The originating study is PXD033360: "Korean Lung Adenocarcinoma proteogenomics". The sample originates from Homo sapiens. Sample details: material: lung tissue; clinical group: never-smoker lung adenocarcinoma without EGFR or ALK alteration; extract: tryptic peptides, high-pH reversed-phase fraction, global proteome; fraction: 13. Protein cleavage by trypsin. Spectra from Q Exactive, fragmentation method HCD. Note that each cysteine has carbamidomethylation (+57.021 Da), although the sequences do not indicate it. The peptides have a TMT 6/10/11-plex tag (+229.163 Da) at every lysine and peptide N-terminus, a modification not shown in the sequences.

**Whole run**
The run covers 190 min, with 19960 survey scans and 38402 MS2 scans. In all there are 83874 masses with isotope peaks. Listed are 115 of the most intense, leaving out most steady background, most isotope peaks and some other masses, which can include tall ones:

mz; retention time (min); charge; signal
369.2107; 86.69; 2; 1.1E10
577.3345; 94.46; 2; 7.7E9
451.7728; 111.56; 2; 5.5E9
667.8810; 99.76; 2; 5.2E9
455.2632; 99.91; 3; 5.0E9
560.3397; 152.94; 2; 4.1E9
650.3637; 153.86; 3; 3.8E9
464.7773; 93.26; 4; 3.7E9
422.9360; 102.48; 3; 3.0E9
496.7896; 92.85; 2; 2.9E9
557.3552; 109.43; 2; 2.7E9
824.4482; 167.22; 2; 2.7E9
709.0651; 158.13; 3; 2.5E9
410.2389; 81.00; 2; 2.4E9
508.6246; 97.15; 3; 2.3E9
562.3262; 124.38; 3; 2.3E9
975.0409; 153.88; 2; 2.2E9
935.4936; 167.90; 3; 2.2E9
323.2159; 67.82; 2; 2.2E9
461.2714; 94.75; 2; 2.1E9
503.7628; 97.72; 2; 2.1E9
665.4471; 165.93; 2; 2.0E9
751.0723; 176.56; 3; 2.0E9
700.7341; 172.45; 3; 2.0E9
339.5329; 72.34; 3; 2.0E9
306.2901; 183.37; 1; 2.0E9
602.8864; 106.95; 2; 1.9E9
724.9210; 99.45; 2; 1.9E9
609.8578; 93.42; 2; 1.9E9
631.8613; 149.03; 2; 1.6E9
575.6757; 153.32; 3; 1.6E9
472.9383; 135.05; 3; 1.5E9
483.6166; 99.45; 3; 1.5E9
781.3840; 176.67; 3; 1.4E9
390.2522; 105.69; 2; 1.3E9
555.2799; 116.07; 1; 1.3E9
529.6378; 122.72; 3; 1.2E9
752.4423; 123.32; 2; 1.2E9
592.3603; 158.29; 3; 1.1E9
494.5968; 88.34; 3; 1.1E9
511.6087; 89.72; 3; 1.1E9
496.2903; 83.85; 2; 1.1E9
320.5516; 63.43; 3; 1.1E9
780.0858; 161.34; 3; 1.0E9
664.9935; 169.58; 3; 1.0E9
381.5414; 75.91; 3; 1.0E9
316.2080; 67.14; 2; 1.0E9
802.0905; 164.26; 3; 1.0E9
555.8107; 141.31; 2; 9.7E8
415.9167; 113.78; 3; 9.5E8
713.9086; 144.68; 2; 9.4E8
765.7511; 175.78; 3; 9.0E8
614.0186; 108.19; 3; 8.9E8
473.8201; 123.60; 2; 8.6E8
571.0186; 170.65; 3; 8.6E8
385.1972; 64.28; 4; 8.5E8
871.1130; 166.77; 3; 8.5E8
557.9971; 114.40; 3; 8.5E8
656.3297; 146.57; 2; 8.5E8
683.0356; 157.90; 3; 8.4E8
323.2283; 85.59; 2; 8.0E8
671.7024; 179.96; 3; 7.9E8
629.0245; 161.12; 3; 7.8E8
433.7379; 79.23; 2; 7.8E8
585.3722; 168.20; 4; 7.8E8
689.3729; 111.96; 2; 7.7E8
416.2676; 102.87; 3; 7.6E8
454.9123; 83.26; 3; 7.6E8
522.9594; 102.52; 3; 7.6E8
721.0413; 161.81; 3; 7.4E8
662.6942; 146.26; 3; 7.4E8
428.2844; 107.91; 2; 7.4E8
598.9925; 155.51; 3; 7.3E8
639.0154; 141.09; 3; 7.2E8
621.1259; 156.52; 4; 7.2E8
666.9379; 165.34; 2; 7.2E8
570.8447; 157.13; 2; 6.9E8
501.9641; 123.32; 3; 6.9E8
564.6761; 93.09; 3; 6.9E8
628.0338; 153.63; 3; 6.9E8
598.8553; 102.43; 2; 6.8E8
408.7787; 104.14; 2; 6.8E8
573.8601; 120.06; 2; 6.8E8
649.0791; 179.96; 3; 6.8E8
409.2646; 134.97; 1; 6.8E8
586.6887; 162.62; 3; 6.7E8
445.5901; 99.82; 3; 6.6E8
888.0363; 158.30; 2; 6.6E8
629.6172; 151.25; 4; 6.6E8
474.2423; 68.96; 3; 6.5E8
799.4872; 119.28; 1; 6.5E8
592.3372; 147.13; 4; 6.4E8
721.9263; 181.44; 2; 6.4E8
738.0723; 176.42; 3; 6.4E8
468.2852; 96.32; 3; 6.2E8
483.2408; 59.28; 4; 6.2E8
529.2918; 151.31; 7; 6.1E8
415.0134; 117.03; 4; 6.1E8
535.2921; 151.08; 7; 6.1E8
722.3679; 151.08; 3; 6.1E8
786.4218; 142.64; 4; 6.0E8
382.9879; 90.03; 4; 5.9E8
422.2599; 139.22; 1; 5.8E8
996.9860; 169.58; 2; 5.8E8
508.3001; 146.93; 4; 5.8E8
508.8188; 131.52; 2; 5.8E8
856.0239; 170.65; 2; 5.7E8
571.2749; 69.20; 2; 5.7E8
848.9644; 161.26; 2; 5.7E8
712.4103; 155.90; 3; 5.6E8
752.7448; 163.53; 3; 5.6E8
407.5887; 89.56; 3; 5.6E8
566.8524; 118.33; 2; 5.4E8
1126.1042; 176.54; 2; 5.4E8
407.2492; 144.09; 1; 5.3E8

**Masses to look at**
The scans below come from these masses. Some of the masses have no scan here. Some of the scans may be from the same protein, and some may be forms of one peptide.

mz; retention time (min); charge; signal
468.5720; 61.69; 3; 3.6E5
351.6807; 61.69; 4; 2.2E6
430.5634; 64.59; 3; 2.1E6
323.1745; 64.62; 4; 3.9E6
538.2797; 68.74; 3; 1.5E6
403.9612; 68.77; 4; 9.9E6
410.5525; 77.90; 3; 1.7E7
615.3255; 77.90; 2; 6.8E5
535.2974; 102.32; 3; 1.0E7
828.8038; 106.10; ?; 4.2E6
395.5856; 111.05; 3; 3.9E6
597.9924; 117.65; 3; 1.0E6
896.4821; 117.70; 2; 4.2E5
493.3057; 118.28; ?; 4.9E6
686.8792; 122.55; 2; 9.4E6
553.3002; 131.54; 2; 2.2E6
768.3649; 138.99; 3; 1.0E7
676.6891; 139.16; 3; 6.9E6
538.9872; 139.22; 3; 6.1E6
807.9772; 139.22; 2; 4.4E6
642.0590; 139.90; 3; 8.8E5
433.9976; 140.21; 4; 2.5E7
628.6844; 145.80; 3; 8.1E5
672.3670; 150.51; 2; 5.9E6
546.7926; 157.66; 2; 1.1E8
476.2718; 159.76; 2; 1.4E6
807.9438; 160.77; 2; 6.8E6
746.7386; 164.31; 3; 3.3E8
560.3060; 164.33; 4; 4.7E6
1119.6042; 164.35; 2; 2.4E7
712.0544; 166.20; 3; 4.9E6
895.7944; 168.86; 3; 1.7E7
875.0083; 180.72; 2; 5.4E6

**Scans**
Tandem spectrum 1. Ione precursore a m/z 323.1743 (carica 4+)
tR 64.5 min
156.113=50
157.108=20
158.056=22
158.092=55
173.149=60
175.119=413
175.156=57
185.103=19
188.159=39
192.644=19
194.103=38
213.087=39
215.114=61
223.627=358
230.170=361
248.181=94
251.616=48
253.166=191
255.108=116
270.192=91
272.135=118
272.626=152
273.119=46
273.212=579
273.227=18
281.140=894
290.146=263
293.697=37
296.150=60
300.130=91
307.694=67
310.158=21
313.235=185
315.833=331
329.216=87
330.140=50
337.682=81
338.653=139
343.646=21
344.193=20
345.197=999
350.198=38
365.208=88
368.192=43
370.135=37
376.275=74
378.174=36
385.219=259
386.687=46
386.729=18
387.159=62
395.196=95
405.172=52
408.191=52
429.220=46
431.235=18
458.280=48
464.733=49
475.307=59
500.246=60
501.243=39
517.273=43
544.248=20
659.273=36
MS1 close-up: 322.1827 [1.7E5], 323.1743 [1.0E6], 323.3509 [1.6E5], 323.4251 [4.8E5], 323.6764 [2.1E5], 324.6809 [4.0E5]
Candidates:
#1 DLRDDRDR (secure, 99%)
Fragment assignments:
157.11	y1-H2O
158.09	y1-NH3
175.12	y1
215.11	y3-NH3 2+
223.63	y3 2+
230.17	whole tag
270.19	internal LR
272.14	y2-H2O
272.63	y4-NH3 2+
273.12	y2-NH3
281.14	y4 2+
290.15	y2
307.69	b3 2+
315.83	y7 3+
330.14	y5-NH3 2+
338.65	y5 2+
345.20	b1
365.21	b4 2+
385.22	internal LRD
387.16	internal RDD
408.19	y6-NH3 2+
429.22	y3-NH3
458.28	b2
464.73	y7-NH3 2+
500.25	internal LRDD
544.25	y4-NH3
659.27	y5-NH3

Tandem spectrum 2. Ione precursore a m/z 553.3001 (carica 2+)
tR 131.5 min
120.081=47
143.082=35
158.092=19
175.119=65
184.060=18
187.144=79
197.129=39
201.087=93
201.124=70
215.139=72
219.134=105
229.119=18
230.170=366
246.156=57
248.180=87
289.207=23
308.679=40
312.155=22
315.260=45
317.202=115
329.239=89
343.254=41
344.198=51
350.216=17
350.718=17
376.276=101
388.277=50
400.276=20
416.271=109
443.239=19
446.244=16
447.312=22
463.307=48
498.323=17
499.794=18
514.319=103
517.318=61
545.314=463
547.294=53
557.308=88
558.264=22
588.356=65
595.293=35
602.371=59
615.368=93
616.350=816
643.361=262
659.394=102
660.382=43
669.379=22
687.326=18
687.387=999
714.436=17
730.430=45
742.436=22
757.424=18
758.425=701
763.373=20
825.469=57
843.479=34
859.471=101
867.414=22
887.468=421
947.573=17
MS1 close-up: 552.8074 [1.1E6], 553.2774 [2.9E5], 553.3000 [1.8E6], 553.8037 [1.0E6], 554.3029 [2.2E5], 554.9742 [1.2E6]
Candidates:
#1 SVEAAAELS (secure, 99%)
Fragment assignments:
143.08	internal AA
201.09	internal EA
201.12	y2-H2O
219.13	y2
229.12	internal VE
230.17	whole tag
289.21	a1
317.20	b1
388.28	a2
416.27	b2
517.32	a3
545.31	b3
588.36	a4
616.35	b4
659.39	a5
669.38	b5-H2O
687.39	b5
730.43	a6
758.43	b6
859.47	a7
887.47	b7

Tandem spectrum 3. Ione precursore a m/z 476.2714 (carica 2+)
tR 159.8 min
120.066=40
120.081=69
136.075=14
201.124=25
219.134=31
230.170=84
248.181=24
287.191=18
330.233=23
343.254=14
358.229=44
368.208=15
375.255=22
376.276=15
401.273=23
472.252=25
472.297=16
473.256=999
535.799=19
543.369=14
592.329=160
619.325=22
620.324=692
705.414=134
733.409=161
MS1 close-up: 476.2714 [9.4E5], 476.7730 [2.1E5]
Candidates:
#1 GADFLVT (secure, 99%)
Fragment assignments:
120.07	y1
120.08	imm F
201.12	y2-H2O
219.13	y2
230.17	whole tag
287.19	b1
330.23	a2
358.23	b2
473.26	b3
592.33	a4
620.32	b4
705.41	a5
733.41	b5

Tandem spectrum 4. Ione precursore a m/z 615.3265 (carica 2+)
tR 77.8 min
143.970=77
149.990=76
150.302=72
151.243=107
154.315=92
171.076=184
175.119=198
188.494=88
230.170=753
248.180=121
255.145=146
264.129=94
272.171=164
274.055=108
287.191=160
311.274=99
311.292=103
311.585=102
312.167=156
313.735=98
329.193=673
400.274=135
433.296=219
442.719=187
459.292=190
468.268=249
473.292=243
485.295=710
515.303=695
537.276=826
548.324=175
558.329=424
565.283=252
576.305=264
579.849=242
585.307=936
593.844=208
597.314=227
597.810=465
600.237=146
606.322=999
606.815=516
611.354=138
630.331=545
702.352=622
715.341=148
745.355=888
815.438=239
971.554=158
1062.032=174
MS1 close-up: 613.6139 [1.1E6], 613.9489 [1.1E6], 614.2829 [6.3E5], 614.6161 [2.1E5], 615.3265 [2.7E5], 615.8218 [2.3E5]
Candidates:
#1 GLDDDRGPR (secure, 99%)
Fragment assignments:
175.12	y1
230.17	whole tag
255.15	y2-NH3
272.17	y2
287.19	b1
312.17	y3-NH3
329.19	y3
400.27	b2
442.72	b6-NH3 2+
468.27	y4-NH3
485.30	y4
515.30	b3
606.32	parent-H2O 2+
606.82	parent-NH3 2+
630.33	b4
715.34	y6
745.36	b5

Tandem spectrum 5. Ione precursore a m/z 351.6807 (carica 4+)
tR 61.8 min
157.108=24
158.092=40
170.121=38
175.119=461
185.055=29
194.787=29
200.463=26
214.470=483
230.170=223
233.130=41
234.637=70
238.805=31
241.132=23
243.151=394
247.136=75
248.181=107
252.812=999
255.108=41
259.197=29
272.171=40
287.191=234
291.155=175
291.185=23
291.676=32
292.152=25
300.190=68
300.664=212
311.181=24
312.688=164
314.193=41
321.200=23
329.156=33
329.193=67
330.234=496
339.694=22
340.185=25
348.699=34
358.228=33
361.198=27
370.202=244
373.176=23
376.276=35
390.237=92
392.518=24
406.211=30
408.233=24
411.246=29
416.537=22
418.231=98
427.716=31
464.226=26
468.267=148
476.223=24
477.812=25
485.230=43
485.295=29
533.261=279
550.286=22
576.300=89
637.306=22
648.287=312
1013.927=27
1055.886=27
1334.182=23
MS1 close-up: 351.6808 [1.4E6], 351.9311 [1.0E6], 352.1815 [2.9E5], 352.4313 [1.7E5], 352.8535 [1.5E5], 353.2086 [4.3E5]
Candidates:
#1 GMDDDRGPRR (secure, 99%)
Fragment assignments:
157.11	y1-H2O
158.09	y1-NH3
175.12	y1
214.47	y5 3+
230.17	whole tag
234.64	y4-NH3 2+
243.15	y4 2+
252.81	y6 3+
259.20	a1
287.19	b1
291.16	y7 3+
311.18	internal RGP
312.69	y5-NH3 2+
314.19	y2-NH3
321.20	y5 2+
329.16	internal DRG
370.20	y6-NH3 2+
373.18	y9 3+
390.24	a2
411.25	y3-NH3
418.23	b2
427.72	y7-NH3 2+
468.27	y4-NH3
485.23	y8-NH3 2+
485.30	y4
533.26	b3
648.29	b4

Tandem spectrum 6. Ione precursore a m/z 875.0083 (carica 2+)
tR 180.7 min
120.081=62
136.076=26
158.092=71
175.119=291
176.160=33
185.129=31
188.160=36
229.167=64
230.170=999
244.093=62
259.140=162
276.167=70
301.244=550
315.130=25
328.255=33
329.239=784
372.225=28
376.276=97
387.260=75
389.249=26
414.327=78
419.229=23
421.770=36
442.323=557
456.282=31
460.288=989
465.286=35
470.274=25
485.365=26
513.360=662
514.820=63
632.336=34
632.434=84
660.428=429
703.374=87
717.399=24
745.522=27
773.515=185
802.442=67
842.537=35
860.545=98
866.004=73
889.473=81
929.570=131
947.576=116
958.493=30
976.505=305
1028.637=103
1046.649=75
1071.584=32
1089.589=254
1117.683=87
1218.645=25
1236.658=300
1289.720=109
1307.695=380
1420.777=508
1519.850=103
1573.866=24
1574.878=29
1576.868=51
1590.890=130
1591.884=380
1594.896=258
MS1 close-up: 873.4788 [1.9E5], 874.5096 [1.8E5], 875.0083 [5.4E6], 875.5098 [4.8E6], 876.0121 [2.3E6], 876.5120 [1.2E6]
Candidates:
#1 VLAFLSSVAGDALTR (secure, 99%)
Fragment assignments:
120.08	imm F
158.09	y1-NH3
175.12	y1
185.13	internal LA
230.17	whole tag
244.09	internal AGD
259.14	y2-NH3
276.17	y2
301.24	a1
315.13	internal AGDA
329.24	b1
372.23	y3-NH3
389.25	y3
414.33	a2
419.23	internal AFLS
442.32	b2
460.29	y4
485.37	a3
513.36	b3
632.34	y6
632.43	a4
660.43	b4
703.37	y7
745.52	a5
773.52	b5
802.44	y8
842.54	b6-H2O
860.55	b6
866.00	parent-H2O 2+
889.47	y9
929.57	b7-H2O
947.58	b7
958.49	y10-H2O
976.51	y10
1028.64	b8-H2O
1046.65	b8
1071.58	y11-H2O
1089.59	y11
1117.68	b9
1218.65	y12-H2O
1236.66	y12
1289.72	b11
1307.70	y13
1420.78	y14

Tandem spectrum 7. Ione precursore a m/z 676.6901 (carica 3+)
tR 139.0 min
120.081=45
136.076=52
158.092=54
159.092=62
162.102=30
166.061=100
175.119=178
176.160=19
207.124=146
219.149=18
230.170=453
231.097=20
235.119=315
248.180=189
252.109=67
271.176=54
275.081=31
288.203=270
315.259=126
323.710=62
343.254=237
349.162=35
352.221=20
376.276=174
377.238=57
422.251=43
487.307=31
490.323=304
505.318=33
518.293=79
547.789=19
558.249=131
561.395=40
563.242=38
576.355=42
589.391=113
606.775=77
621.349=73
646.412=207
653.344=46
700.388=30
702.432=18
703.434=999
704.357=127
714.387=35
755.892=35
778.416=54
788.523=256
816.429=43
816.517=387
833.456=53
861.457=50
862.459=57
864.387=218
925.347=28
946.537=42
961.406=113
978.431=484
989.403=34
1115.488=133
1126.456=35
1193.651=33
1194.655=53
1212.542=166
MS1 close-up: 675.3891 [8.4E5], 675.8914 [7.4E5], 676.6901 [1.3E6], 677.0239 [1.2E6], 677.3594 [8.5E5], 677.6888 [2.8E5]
Candidates:
#1 IFVGGIPHNCGETELR (secure, 99%)
Fragment assignments:
120.08	imm F
158.09	y1-NH3
175.12	y1
207.12	internal PH-CO
230.17	whole tag
231.10	internal ET
235.12	internal PH
252.11	internal HN
271.18	y2-NH3
275.08	internal NC
288.20	y2
315.26	a1
343.25	b1
349.16	internal PHN
490.32	b2
518.29	y4
558.25	y9 2+
561.40	a3
589.39	b3
606.78	y10 2+
646.41	b4
703.43	b5
704.36	y6
755.89	b12 2+
788.52	a6
816.52	b6
864.39	y7
961.41	y8-NH3
978.43	y8
1115.49	y9
1212.54	y10

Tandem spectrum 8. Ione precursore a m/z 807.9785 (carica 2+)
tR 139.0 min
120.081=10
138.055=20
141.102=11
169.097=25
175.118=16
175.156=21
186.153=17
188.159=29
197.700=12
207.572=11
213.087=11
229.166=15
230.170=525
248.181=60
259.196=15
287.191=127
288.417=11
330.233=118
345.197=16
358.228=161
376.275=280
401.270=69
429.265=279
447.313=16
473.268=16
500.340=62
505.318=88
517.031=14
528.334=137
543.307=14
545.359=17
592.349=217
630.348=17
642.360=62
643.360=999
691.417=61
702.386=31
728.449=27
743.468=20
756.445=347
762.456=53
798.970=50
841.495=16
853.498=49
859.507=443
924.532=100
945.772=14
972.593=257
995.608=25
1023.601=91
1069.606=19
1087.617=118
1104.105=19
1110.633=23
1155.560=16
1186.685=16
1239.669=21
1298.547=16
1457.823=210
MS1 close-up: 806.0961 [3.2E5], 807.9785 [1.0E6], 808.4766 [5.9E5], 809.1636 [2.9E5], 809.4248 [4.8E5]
Candidates:
#1 GAAVDLPAVSEK (secure, 99%)
Fragment assignments:
141.10	internal PA-CO
169.10	internal PA
230.17	whole tag
259.20	a1
287.19	b1
330.23	a2
358.23	b2
376.28	y1
401.27	a3
429.27	b3
500.34	a4
505.32	y2
528.33	b4
592.35	y3
643.36	b5
691.42	y4
728.45	a6
756.45	b6
762.46	y5
798.97	parent-H2O 2+
841.50	y6-H2O
853.50	b7
859.51	y6
924.53	b8
972.59	y7
995.61	a9
1023.60	b9
1069.61	y8-H2O
1087.62	y8
1110.63	b10
1186.69	y9
1239.67	b11

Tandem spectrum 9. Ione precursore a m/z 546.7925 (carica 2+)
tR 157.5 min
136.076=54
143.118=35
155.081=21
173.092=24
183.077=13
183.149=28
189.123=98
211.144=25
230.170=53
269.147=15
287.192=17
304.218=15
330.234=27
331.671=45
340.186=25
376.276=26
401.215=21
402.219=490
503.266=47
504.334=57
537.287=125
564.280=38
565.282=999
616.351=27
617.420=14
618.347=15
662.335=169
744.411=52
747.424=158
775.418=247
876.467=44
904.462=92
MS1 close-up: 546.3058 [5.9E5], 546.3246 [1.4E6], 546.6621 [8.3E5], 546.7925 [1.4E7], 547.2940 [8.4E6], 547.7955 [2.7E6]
Candidates:
#1 GDYPLEAV (secure, 99%)
Fragment assignments:
136.08	imm Y
183.15	internal PL-CO
189.12	y2
211.14	internal PL
230.17	whole tag
287.19	b1
340.19	internal PLE
402.22	b2
537.29	a3
565.28	b3
662.34	b4
747.42	a5
775.42	b5
876.47	a6
904.46	b6

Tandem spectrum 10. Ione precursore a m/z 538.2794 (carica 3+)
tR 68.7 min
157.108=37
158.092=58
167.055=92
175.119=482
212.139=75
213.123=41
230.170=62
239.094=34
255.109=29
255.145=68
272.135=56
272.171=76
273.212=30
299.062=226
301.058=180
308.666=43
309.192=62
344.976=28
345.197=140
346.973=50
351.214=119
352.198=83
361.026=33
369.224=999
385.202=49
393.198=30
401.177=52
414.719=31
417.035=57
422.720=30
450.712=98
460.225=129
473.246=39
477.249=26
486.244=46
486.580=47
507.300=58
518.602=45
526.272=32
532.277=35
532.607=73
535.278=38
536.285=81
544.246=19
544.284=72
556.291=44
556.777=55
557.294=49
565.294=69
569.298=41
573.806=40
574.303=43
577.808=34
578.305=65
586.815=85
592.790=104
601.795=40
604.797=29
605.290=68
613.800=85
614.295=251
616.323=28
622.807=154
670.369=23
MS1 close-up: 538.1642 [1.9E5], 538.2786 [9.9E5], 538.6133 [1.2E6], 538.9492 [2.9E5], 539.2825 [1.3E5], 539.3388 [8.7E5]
Candidates:
#1 DDRVEERDPPR (secure, 99%)
Fragment assignments:
157.11	y1-H2O
158.09	y1-NH3
175.12	y1
230.17	whole tag
255.15	y2-NH3
272.14	internal DR
272.17	y2
308.67	b3 2+
345.20	b1
351.21	y3-H2O
352.20	y3-NH3
369.22	y3
385.20	y6 2+
401.18	internal ERD
422.72	b5 2+
460.23	b2
532.28	parent-H2O 3+
532.61	parent-NH3 3+
556.29	b7-H2O 2+
556.78	b7-NH3 2+
565.29	b7 2+
613.80	b8-H2O 2+
614.30	b8-NH3 2+
616.32	b3
622.81	b8 2+

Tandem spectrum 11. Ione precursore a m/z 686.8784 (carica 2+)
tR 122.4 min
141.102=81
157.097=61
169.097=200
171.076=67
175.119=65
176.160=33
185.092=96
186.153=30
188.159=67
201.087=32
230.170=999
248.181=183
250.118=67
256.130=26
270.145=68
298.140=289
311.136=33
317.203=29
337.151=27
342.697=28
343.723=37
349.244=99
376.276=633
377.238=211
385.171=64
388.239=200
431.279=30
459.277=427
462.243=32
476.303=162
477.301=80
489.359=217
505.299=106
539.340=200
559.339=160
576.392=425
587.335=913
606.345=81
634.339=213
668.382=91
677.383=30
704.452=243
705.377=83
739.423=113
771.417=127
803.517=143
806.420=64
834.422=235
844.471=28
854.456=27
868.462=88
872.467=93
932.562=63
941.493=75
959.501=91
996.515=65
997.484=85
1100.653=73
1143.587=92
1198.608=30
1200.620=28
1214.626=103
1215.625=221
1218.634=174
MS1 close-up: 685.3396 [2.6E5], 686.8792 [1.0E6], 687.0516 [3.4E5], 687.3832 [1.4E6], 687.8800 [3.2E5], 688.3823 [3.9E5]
Candidates:
#1 FQEAEYK (secure, 99%)
Fragment assignments:
230.17	whole tag
349.24	a1
376.28	y1
377.24	b1
477.30	a2
505.30	b2
539.34	y2
606.35	a3
634.34	b3
668.38	y3
677.38	a4
705.38	b4
739.42	y4
806.42	a5
834.42	b5
868.46	y5
996.52	y6
997.48	b6

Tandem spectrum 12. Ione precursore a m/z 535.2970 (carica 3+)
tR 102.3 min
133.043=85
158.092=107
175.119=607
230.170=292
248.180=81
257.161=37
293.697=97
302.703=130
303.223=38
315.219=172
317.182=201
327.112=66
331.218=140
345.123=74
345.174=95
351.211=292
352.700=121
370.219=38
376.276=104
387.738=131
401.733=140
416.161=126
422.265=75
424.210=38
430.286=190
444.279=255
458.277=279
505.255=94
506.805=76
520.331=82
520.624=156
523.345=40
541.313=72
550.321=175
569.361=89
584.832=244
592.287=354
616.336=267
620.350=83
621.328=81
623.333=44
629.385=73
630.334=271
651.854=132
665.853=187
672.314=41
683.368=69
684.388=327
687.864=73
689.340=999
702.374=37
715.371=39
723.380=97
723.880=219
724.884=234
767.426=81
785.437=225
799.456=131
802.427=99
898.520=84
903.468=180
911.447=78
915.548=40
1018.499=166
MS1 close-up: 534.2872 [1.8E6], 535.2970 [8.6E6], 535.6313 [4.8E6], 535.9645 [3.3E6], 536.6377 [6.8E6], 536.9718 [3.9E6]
Candidates:
#1 TVRDTLPSCAVR (secure, 99%)
Fragment assignments:
133.04	imm C(cam)
158.09	y1-NH3
175.12	y1
230.17	whole tag
257.16	y2-NH3
293.70	b3 2+
303.22	a1
327.11	internal PSC-H2O
331.22	b1
345.12	internal PSC
345.17	y6 2+
351.21	b4 2+
401.73	b5 2+
416.16	internal PSCA
430.29	b2
458.28	b6 2+
505.26	y4
506.81	b7 2+
541.31	b8-H2O 2+
550.32	b8 2+
569.36	b3-NH3
592.29	y5
621.33	b9-H2O 2+
630.33	b9 2+
665.85	b10 2+
672.31	y6-NH3
684.39	b4-NH3
689.34	y6
785.44	b5-NH3
802.43	y7
898.52	b6-NH3
903.47	y8
915.55	b6
1018.50	y9

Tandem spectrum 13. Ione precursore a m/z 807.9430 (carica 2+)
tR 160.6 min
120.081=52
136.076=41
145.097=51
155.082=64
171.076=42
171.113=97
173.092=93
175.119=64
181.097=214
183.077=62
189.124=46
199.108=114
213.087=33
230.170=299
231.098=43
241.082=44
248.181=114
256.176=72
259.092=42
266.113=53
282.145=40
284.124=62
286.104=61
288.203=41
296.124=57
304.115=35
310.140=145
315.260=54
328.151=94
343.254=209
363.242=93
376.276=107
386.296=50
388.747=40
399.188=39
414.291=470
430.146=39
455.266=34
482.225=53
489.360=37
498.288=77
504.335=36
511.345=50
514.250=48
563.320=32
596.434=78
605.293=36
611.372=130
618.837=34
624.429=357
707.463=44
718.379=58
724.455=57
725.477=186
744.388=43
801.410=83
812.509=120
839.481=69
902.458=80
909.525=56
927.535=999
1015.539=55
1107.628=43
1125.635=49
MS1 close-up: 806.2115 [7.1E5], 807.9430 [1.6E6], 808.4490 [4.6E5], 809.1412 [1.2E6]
Candidates:
#1 LAPITSDPTEATAV (secure, 99%)
Fragment assignments:
145.10	internal AT-CO
155.08	internal AT-H2O
171.11	y2-H2O
173.09	internal AT
181.10	internal PT-H2O
189.12	y2
199.11	internal PT
213.09	internal DP
230.17	whole tag
231.10	internal TE
286.10	internal TSD-H2O
304.12	internal TSD
310.14	internal PTE-H2O
315.26	a1
328.15	internal PTE
343.25	b1
386.30	a2
399.19	internal PTEA
414.29	b2
511.35	b3
514.25	internal PITSD
596.43	a4
624.43	b4
707.46	b5-H2O
725.48	b5
812.51	b6
909.53	b7-H2O
927.54	b7
1107.63	b9-H2O
1125.64	b9

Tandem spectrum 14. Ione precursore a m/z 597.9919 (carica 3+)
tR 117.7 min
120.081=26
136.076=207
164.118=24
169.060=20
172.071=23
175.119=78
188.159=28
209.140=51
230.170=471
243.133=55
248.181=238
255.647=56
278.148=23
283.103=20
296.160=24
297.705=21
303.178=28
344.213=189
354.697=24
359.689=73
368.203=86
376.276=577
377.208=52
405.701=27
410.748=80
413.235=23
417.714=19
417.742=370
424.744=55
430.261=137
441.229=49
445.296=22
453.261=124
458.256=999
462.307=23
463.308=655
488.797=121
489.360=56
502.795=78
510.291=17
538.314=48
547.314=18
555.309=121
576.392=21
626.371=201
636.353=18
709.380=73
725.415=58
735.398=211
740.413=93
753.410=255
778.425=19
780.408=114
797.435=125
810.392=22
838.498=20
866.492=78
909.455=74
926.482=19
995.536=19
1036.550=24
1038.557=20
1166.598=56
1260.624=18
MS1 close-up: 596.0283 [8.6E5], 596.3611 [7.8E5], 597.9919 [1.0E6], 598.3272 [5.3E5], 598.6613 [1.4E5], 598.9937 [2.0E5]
Candidates:
#1 NNPPTLEGNYSK (secure, 99%)
Fragment assignments:
136.08	imm Y
172.07	internal GN
230.17	whole tag
243.13	internal LE
278.15	internal PPT-H2O
296.16	internal PPT
344.21	b1
376.28	y1
430.26	a2
441.23	b2-NH3
445.30	y2-H2O
458.26	b2
463.31	y2
555.31	b3
626.37	y3
725.42	a5
735.40	b5-H2O
740.41	y4
753.41	b5
780.41	y5-NH3
797.44	y5
838.50	a6
866.49	b6
909.46	y6-NH3
926.48	y6
995.54	b7
1166.60	b9

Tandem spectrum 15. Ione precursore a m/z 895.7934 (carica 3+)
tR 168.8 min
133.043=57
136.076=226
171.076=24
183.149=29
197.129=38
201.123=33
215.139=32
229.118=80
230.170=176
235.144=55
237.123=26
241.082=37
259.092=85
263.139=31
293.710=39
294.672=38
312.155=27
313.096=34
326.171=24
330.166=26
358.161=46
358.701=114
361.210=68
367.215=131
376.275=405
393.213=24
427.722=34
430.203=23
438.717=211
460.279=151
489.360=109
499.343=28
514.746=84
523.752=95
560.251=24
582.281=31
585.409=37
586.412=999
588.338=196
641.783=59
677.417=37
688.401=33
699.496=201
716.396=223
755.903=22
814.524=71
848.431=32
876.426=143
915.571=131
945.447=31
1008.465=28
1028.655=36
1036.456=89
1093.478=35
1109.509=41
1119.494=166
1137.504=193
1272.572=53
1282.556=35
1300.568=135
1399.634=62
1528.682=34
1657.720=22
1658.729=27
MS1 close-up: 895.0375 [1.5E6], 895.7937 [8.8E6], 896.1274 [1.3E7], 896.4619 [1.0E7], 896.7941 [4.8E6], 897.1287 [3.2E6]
Candidates:
#1 MVQQCCTYVEEITDLPIK (secure, 99%)
Fragment assignments:
133.04	imm C(cam)
136.08	imm Y
197.13	internal IT-H2O
201.12	internal VE-CO
215.14	internal IT
229.12	internal VE
230.17	whole tag
235.14	internal YV-CO
241.08	internal EE-H2O
259.09	internal EE
263.14	internal YV
293.71	y3 2+
312.16	internal ITD-H2O
326.17	internal DLP
330.17	internal ITD
358.16	internal VEE
361.21	b1
376.28	y1
460.28	b2
489.36	y2
586.41	y3
588.34	b3
688.40	a4
699.50	y4
716.40	b4
814.52	y5
848.43	a5
876.43	b5
915.57	y6
1008.47	a6
1028.66	y7
1036.46	b6
1109.51	a7
1119.49	b7-H2O
1137.50	b7
1272.57	a8
1282.56	b8-H2O
1300.57	b8
1399.63	b9
1528.68	b10
1657.72	b11
1658.73	b11 isotope

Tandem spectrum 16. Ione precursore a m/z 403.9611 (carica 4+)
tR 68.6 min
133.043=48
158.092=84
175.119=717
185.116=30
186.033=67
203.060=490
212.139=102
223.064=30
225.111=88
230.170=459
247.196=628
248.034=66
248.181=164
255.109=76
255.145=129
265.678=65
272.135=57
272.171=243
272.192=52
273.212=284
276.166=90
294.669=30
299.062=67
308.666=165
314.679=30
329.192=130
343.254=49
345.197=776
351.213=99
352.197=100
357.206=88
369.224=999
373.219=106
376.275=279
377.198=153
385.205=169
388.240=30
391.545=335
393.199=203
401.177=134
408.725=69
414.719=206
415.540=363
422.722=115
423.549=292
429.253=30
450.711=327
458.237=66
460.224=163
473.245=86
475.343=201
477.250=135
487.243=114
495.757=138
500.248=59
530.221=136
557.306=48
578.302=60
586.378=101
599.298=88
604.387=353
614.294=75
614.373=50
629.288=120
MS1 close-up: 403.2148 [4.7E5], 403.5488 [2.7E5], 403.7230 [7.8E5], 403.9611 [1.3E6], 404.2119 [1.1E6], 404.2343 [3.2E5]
The same neutral mass as scan 10, in a different charge state and at about the same time. The peaks in common include scan 10's b1, b2, b3 2+, b5 2+, y1, y2, y3 and y6 2+.
Candidates:
#1 DDRVEERDPPR (secure, 99%)
Fragment assignments:
158.09	y1-NH3
175.12	y1
185.12	y3 2+
230.17	whole tag
255.15	y2-NH3
272.14	internal DR
272.17	y2
308.67	b3 2+
345.20	b1
351.21	y3-H2O
352.20	y3-NH3
369.22	y3
377.20	b7 3+
385.21	y6 2+
401.18	internal ERD
415.54	b8 3+
422.72	b5 2+
423.55	y10 3+
460.22	b2
487.24	b6 2+
500.25	internal DRVE
530.22	internal EERD
599.30	b3-NH3
614.29	b8-NH3 2+

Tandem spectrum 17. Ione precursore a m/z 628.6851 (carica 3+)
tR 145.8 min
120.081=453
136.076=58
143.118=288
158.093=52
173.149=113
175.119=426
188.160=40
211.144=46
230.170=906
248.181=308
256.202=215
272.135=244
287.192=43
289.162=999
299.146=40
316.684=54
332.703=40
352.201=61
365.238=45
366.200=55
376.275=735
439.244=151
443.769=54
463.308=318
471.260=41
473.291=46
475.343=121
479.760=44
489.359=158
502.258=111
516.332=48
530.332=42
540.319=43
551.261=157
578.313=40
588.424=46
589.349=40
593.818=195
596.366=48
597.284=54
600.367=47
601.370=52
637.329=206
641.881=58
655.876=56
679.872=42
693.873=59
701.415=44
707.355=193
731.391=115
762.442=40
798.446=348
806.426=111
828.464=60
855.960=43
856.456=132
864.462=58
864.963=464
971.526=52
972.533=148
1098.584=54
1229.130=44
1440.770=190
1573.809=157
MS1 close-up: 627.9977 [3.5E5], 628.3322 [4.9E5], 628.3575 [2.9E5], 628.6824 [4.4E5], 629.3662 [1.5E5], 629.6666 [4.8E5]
Candidates:
#1 GSFGEVFKGIDNR (secure, 99%)
Fragment assignments:
120.08	imm F
158.09	y1-NH3
175.12	y1
230.17	whole tag
272.14	y2-NH3
287.19	b1
289.16	y2
578.31	b4
589.35	y8 2+
655.88	b8 2+
707.36	b5
798.45	b11 2+
806.43	b6

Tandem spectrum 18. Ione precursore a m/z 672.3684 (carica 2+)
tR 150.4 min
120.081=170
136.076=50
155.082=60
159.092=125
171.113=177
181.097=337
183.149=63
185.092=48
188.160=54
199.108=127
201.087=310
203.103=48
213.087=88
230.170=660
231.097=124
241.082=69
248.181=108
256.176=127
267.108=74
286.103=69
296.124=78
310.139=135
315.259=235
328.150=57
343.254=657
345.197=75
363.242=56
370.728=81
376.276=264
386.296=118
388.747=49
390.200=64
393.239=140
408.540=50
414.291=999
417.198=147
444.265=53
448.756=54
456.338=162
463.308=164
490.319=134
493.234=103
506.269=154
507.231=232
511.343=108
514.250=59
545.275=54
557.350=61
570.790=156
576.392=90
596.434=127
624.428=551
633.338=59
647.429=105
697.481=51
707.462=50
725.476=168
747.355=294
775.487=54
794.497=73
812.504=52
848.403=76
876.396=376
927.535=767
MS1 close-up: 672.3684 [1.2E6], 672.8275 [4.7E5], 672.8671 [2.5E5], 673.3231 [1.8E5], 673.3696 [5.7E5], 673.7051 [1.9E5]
Compared with scan 13, the neutral mass is about 271.15 Da lighter. Shared peaks include scan 13's b1, b2, b3, b4, b5, b6 and b7.
Candidates:
#1 LAPITSDPTEA (secure, 99%)
Fragment assignments:
171.11	internal PT-CO
181.10	internal PT-H2O
185.09	internal DP-CO
199.11	internal PT
201.09	y2-H2O
203.10	internal TE-CO
213.09	internal DP
230.17	whole tag
231.10	internal TE
310.14	internal PTE-H2O
315.26	a1
328.15	internal PTE
343.25	b1
386.30	a2
414.29	b2
417.20	y4
511.34	b3
514.25	internal PITSD
596.43	a4
624.43	b4
697.48	a5
707.46	b5-H2O
725.48	b5
794.50	b6-H2O
812.50	b6
927.54	b7

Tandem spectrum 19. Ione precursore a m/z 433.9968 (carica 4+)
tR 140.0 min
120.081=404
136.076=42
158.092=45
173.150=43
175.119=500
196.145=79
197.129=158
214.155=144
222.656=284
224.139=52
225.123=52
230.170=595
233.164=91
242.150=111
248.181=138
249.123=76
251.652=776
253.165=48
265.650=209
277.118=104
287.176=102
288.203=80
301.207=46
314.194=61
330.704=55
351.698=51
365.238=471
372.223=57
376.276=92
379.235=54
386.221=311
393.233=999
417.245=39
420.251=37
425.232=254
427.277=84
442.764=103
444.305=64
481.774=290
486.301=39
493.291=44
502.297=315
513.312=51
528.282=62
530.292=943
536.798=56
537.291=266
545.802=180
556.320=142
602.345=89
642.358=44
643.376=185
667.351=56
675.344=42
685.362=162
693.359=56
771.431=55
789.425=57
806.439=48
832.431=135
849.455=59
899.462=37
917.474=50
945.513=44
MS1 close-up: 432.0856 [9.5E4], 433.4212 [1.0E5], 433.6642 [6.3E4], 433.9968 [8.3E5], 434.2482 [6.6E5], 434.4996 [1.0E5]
Candidates:
#1 YHLQLFEELRR (secure, 99%)
Fragment assignments:
120.08	imm F
136.08	imm Y
158.09	y1-NH3
175.12	y1
214.16	internal LQ-CO
222.66	y3 2+
230.17	whole tag
242.15	internal LQ
249.12	internal FE-CO
265.65	b2 2+
277.12	internal FE
287.18	y4 2+
314.19	y2-NH3
351.70	y5 2+
365.24	a1
386.22	b4 2+
393.23	b1
425.23	y6 2+
427.28	y3-NH3
442.76	b5 2+
444.31	y3
481.77	y7 2+
502.30	a2
530.29	b2
536.80	y8-H2O 2+
537.29	y8-NH3 2+
545.80	y8 2+
556.32	y4-NH3
602.35	y9 2+
643.38	b3
685.36	y5-NH3
771.43	b4
832.43	y6-NH3
849.46	y6
945.51	y7-NH3

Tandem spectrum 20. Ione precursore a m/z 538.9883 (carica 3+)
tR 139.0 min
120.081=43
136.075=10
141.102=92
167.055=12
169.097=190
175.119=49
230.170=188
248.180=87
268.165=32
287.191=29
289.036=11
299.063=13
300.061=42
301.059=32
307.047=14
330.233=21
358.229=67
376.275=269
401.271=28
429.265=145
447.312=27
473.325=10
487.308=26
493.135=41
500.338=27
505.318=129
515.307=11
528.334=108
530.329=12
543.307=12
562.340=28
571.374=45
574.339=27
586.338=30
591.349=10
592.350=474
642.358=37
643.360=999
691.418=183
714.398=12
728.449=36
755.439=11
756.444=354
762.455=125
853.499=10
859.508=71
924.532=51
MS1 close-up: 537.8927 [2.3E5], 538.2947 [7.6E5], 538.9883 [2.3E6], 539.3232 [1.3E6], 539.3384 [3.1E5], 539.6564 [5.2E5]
The same neutral mass as scan 8, in a different charge state and at about the same time. Recurring here: scan 8's b7, b8, y1, y2, y3, y4, y5 and y6.
Candidates:
#1 GAAVDLPAVSEK (secure, 99%)
Fragment assignments:
141.10	internal PA-CO
169.10	internal PA
230.17	whole tag
268.17	internal PAV
287.19	b1
330.23	a2
358.23	b2
376.28	y1
401.27	a3
429.27	b3
487.31	y2-H2O
500.34	a4
505.32	y2
528.33	b4
574.34	y3-H2O
592.35	y3
643.36	b5
691.42	y4
728.45	a6
756.44	b6
762.46	y5
853.50	b7
859.51	y6
924.53	b8

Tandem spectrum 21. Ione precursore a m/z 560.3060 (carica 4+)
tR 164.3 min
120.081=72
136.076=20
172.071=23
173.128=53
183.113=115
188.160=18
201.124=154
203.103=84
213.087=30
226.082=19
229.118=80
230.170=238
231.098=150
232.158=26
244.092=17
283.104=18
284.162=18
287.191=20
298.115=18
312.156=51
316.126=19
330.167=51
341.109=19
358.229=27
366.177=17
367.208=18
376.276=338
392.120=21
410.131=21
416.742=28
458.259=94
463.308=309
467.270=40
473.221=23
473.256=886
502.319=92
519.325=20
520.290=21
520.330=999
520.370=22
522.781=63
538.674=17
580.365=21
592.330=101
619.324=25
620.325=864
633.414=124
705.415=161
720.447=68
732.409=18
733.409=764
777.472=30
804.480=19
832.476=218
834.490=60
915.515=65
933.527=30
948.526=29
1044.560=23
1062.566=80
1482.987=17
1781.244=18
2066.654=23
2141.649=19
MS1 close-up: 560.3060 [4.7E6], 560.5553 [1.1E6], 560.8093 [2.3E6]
Against scan 3, this peptide measures about 1286.67 Da heavier. The peaks in common include that scan's b1, b2, b3, b4 and b5.
Candidates:
#1 GADFLVTEVENGGSLGSK (secure, 99%)
Fragment assignments:
120.08	imm F
172.07	internal NG
173.13	internal VT-CO
183.11	internal VT-H2O
201.12	internal VT
203.10	internal TE-CO
213.09	internal TE-H2O
226.08	internal EN-H2O
229.12	internal EV
230.17	whole tag
231.10	internal TE
232.16	y2 2+
244.09	internal EN
287.19	b1
312.16	internal VTE-H2O
316.13	internal NGGS
330.17	internal VTE
358.23	b2
376.28	y1
463.31	y2
473.26	b3
502.32	y3-H2O
520.33	y3
592.33	a4
620.33	b4
633.41	y4
705.42	a5
720.45	y5
733.41	b5
777.47	y6
804.48	a6
832.48	b6
834.49	y7
915.52	b7-H2O
933.53	b7
948.53	y8
1044.56	b8-H2O
1062.57	b8

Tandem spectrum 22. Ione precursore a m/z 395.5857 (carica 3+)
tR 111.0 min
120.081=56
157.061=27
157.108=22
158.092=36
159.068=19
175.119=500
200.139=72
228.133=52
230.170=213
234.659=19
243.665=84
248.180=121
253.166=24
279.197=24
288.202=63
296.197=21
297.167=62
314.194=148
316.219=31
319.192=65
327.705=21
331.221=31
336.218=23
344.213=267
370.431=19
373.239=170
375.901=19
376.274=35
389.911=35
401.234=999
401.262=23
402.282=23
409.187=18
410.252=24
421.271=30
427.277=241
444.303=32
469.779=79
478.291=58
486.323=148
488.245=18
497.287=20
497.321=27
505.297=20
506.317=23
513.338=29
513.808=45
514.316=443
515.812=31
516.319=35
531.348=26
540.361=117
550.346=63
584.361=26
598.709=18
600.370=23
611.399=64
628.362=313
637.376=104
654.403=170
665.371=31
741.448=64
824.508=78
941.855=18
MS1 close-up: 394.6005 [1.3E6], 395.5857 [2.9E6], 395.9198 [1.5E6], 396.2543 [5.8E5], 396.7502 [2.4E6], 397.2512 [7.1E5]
Candidates:
#1 NGLNLLRR (secure, 99%)
Fragment assignments:
157.11	y1-H2O
158.09	y1-NH3
175.12	y1
200.14	internal LN-CO
228.13	internal LN
230.17	whole tag
279.20	y4 2+
314.19	y2-NH3
316.22	a1
327.71	y5-NH3 2+
331.22	y2
336.22	y5 2+
344.21	b1
373.24	a2
389.91	parent-NH3 3+
401.23	b2
421.27	y7 2+
427.28	y3-NH3
444.30	y3
486.32	a3
497.29	b3-NH3
497.32	internal NLLR
514.32	b3
540.36	y4-NH3
600.37	a4
628.36	b4
654.40	y5-NH3
741.45	b5
824.51	y7-NH3

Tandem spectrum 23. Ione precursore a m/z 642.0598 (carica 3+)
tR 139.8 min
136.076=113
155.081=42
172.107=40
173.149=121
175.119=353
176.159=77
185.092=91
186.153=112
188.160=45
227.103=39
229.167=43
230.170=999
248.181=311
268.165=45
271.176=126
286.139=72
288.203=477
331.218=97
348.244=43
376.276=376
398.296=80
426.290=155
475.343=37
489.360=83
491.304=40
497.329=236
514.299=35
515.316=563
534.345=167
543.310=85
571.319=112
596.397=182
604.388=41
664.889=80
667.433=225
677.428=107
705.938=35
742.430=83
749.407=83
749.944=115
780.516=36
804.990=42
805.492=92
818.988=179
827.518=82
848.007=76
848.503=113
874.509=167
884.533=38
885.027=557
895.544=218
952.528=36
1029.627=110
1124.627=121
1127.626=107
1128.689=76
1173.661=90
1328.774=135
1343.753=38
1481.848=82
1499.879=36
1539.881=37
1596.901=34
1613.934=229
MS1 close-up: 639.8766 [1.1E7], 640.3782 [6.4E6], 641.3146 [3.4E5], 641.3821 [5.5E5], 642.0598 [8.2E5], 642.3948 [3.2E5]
Candidates:
#1 PVAVALDTKGPEIR (secure, 99%)
Fragment assignments:
155.08	internal GP
175.12	y1
227.10	internal PE
230.17	whole tag
271.18	y2-NH3
288.20	y2
398.30	a2
426.29	b2
497.33	b3
514.30	y4
515.32	y7 2+
571.32	y5
596.40	b4
664.89	y10 2+
667.43	b5
677.43	b9 2+
705.94	b10 2+
749.94	y12 2+
780.52	b6
818.99	b12 2+
895.54	b7
1029.63	y7
1127.63	y8-NH3
1328.77	y10
1481.85	y12-NH3

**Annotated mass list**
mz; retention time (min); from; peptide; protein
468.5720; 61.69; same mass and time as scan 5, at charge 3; GMDDDRGPRR; EIF3A
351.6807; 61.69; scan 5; GMDDDRGPRR; EIF3A
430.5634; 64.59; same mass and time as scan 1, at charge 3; DLRDDRDR; EIF3A
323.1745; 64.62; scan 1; DLRDDRDR; EIF3A
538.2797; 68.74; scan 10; DDRVEERDPPR; EIF3A
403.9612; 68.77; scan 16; DDRVEERDPPR; EIF3A
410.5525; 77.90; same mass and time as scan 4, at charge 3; GLDDDRGPR; EIF3A
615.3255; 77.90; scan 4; GLDDDRGPR; EIF3A
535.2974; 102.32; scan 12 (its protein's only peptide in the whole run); TVRDTLPSCAVR; PGLYRP2 (rests on one peptide)
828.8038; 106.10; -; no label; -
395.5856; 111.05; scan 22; NGLNLLRR; GCN1
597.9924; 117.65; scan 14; NNPPTLEGNYSK; STK24
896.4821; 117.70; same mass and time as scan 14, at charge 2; NNPPTLEGNYSK; STK24
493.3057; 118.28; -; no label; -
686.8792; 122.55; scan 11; FQEAEYK; MRC2
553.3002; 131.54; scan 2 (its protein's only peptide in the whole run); SVEAAAELS; PTMS (rests on one peptide)
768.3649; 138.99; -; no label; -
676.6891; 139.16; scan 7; IFVGGIPHNCGETELR; DAZAP1
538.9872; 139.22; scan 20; GAAVDLPAVSEK; PKM
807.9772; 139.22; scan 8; GAAVDLPAVSEK; PKM
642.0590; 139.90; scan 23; PVAVALDTKGPEIR; PKM
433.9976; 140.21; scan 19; YHLQLFEELRR; PKM
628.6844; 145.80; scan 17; GSFGEVFKGIDNR; STK24 (or a close relative)
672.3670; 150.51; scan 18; LAPITSDPTEA; PKM
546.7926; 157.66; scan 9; GDYPLEAV; PKM
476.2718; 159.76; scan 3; GADFLVT; PKM
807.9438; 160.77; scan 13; LAPITSDPTEATAV; PKM
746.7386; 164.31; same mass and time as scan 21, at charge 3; GADFLVTEVENGGSLGSK; PKM
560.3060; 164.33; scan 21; GADFLVTEVENGGSLGSK; PKM
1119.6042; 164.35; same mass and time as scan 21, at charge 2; GADFLVTEVENGGSLGSK; PKM
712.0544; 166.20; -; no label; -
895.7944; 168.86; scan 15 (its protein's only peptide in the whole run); MVQQCCTYVEEITDLPIK; PSMD12 (rests on one peptide)
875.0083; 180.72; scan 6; VLAFLSSVAGDALTR; GCN1

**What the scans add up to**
- Scans 1, 4, 5, 10 and 16: 4 peptides of Eukaryotic translation initiation factor 3 subunit A (EIF3A, Q14152). These scans cover residues 961-970, 1072-1080, 1288-1295 and 1318-1328 of its 1382 residues.
- Scans 3, 8, 9, 13, 18, 19, 20, 21 and 23: 8 peptides of Pyruvate kinase PKM (PKM, P14618). These scans cover residues 107-120, 189-206, 213-224, 368-375 and 390-414 of its 531 residues.
- Scans 6 and 22: 2 peptides of Stalled ribosome sensor GCN1 (GCN1, Q92616). These scans cover residues 1122-1129 and 2093-2107 of its 2671 residues.
- Scans 14 and 17: 2 peptides of Serine/threonine-protein kinase 24 (STK24, Q9Y6E0). These scans cover residues 45-57 and 246-257 of its 443 residues. 1 of the peptides could also come from a close relative.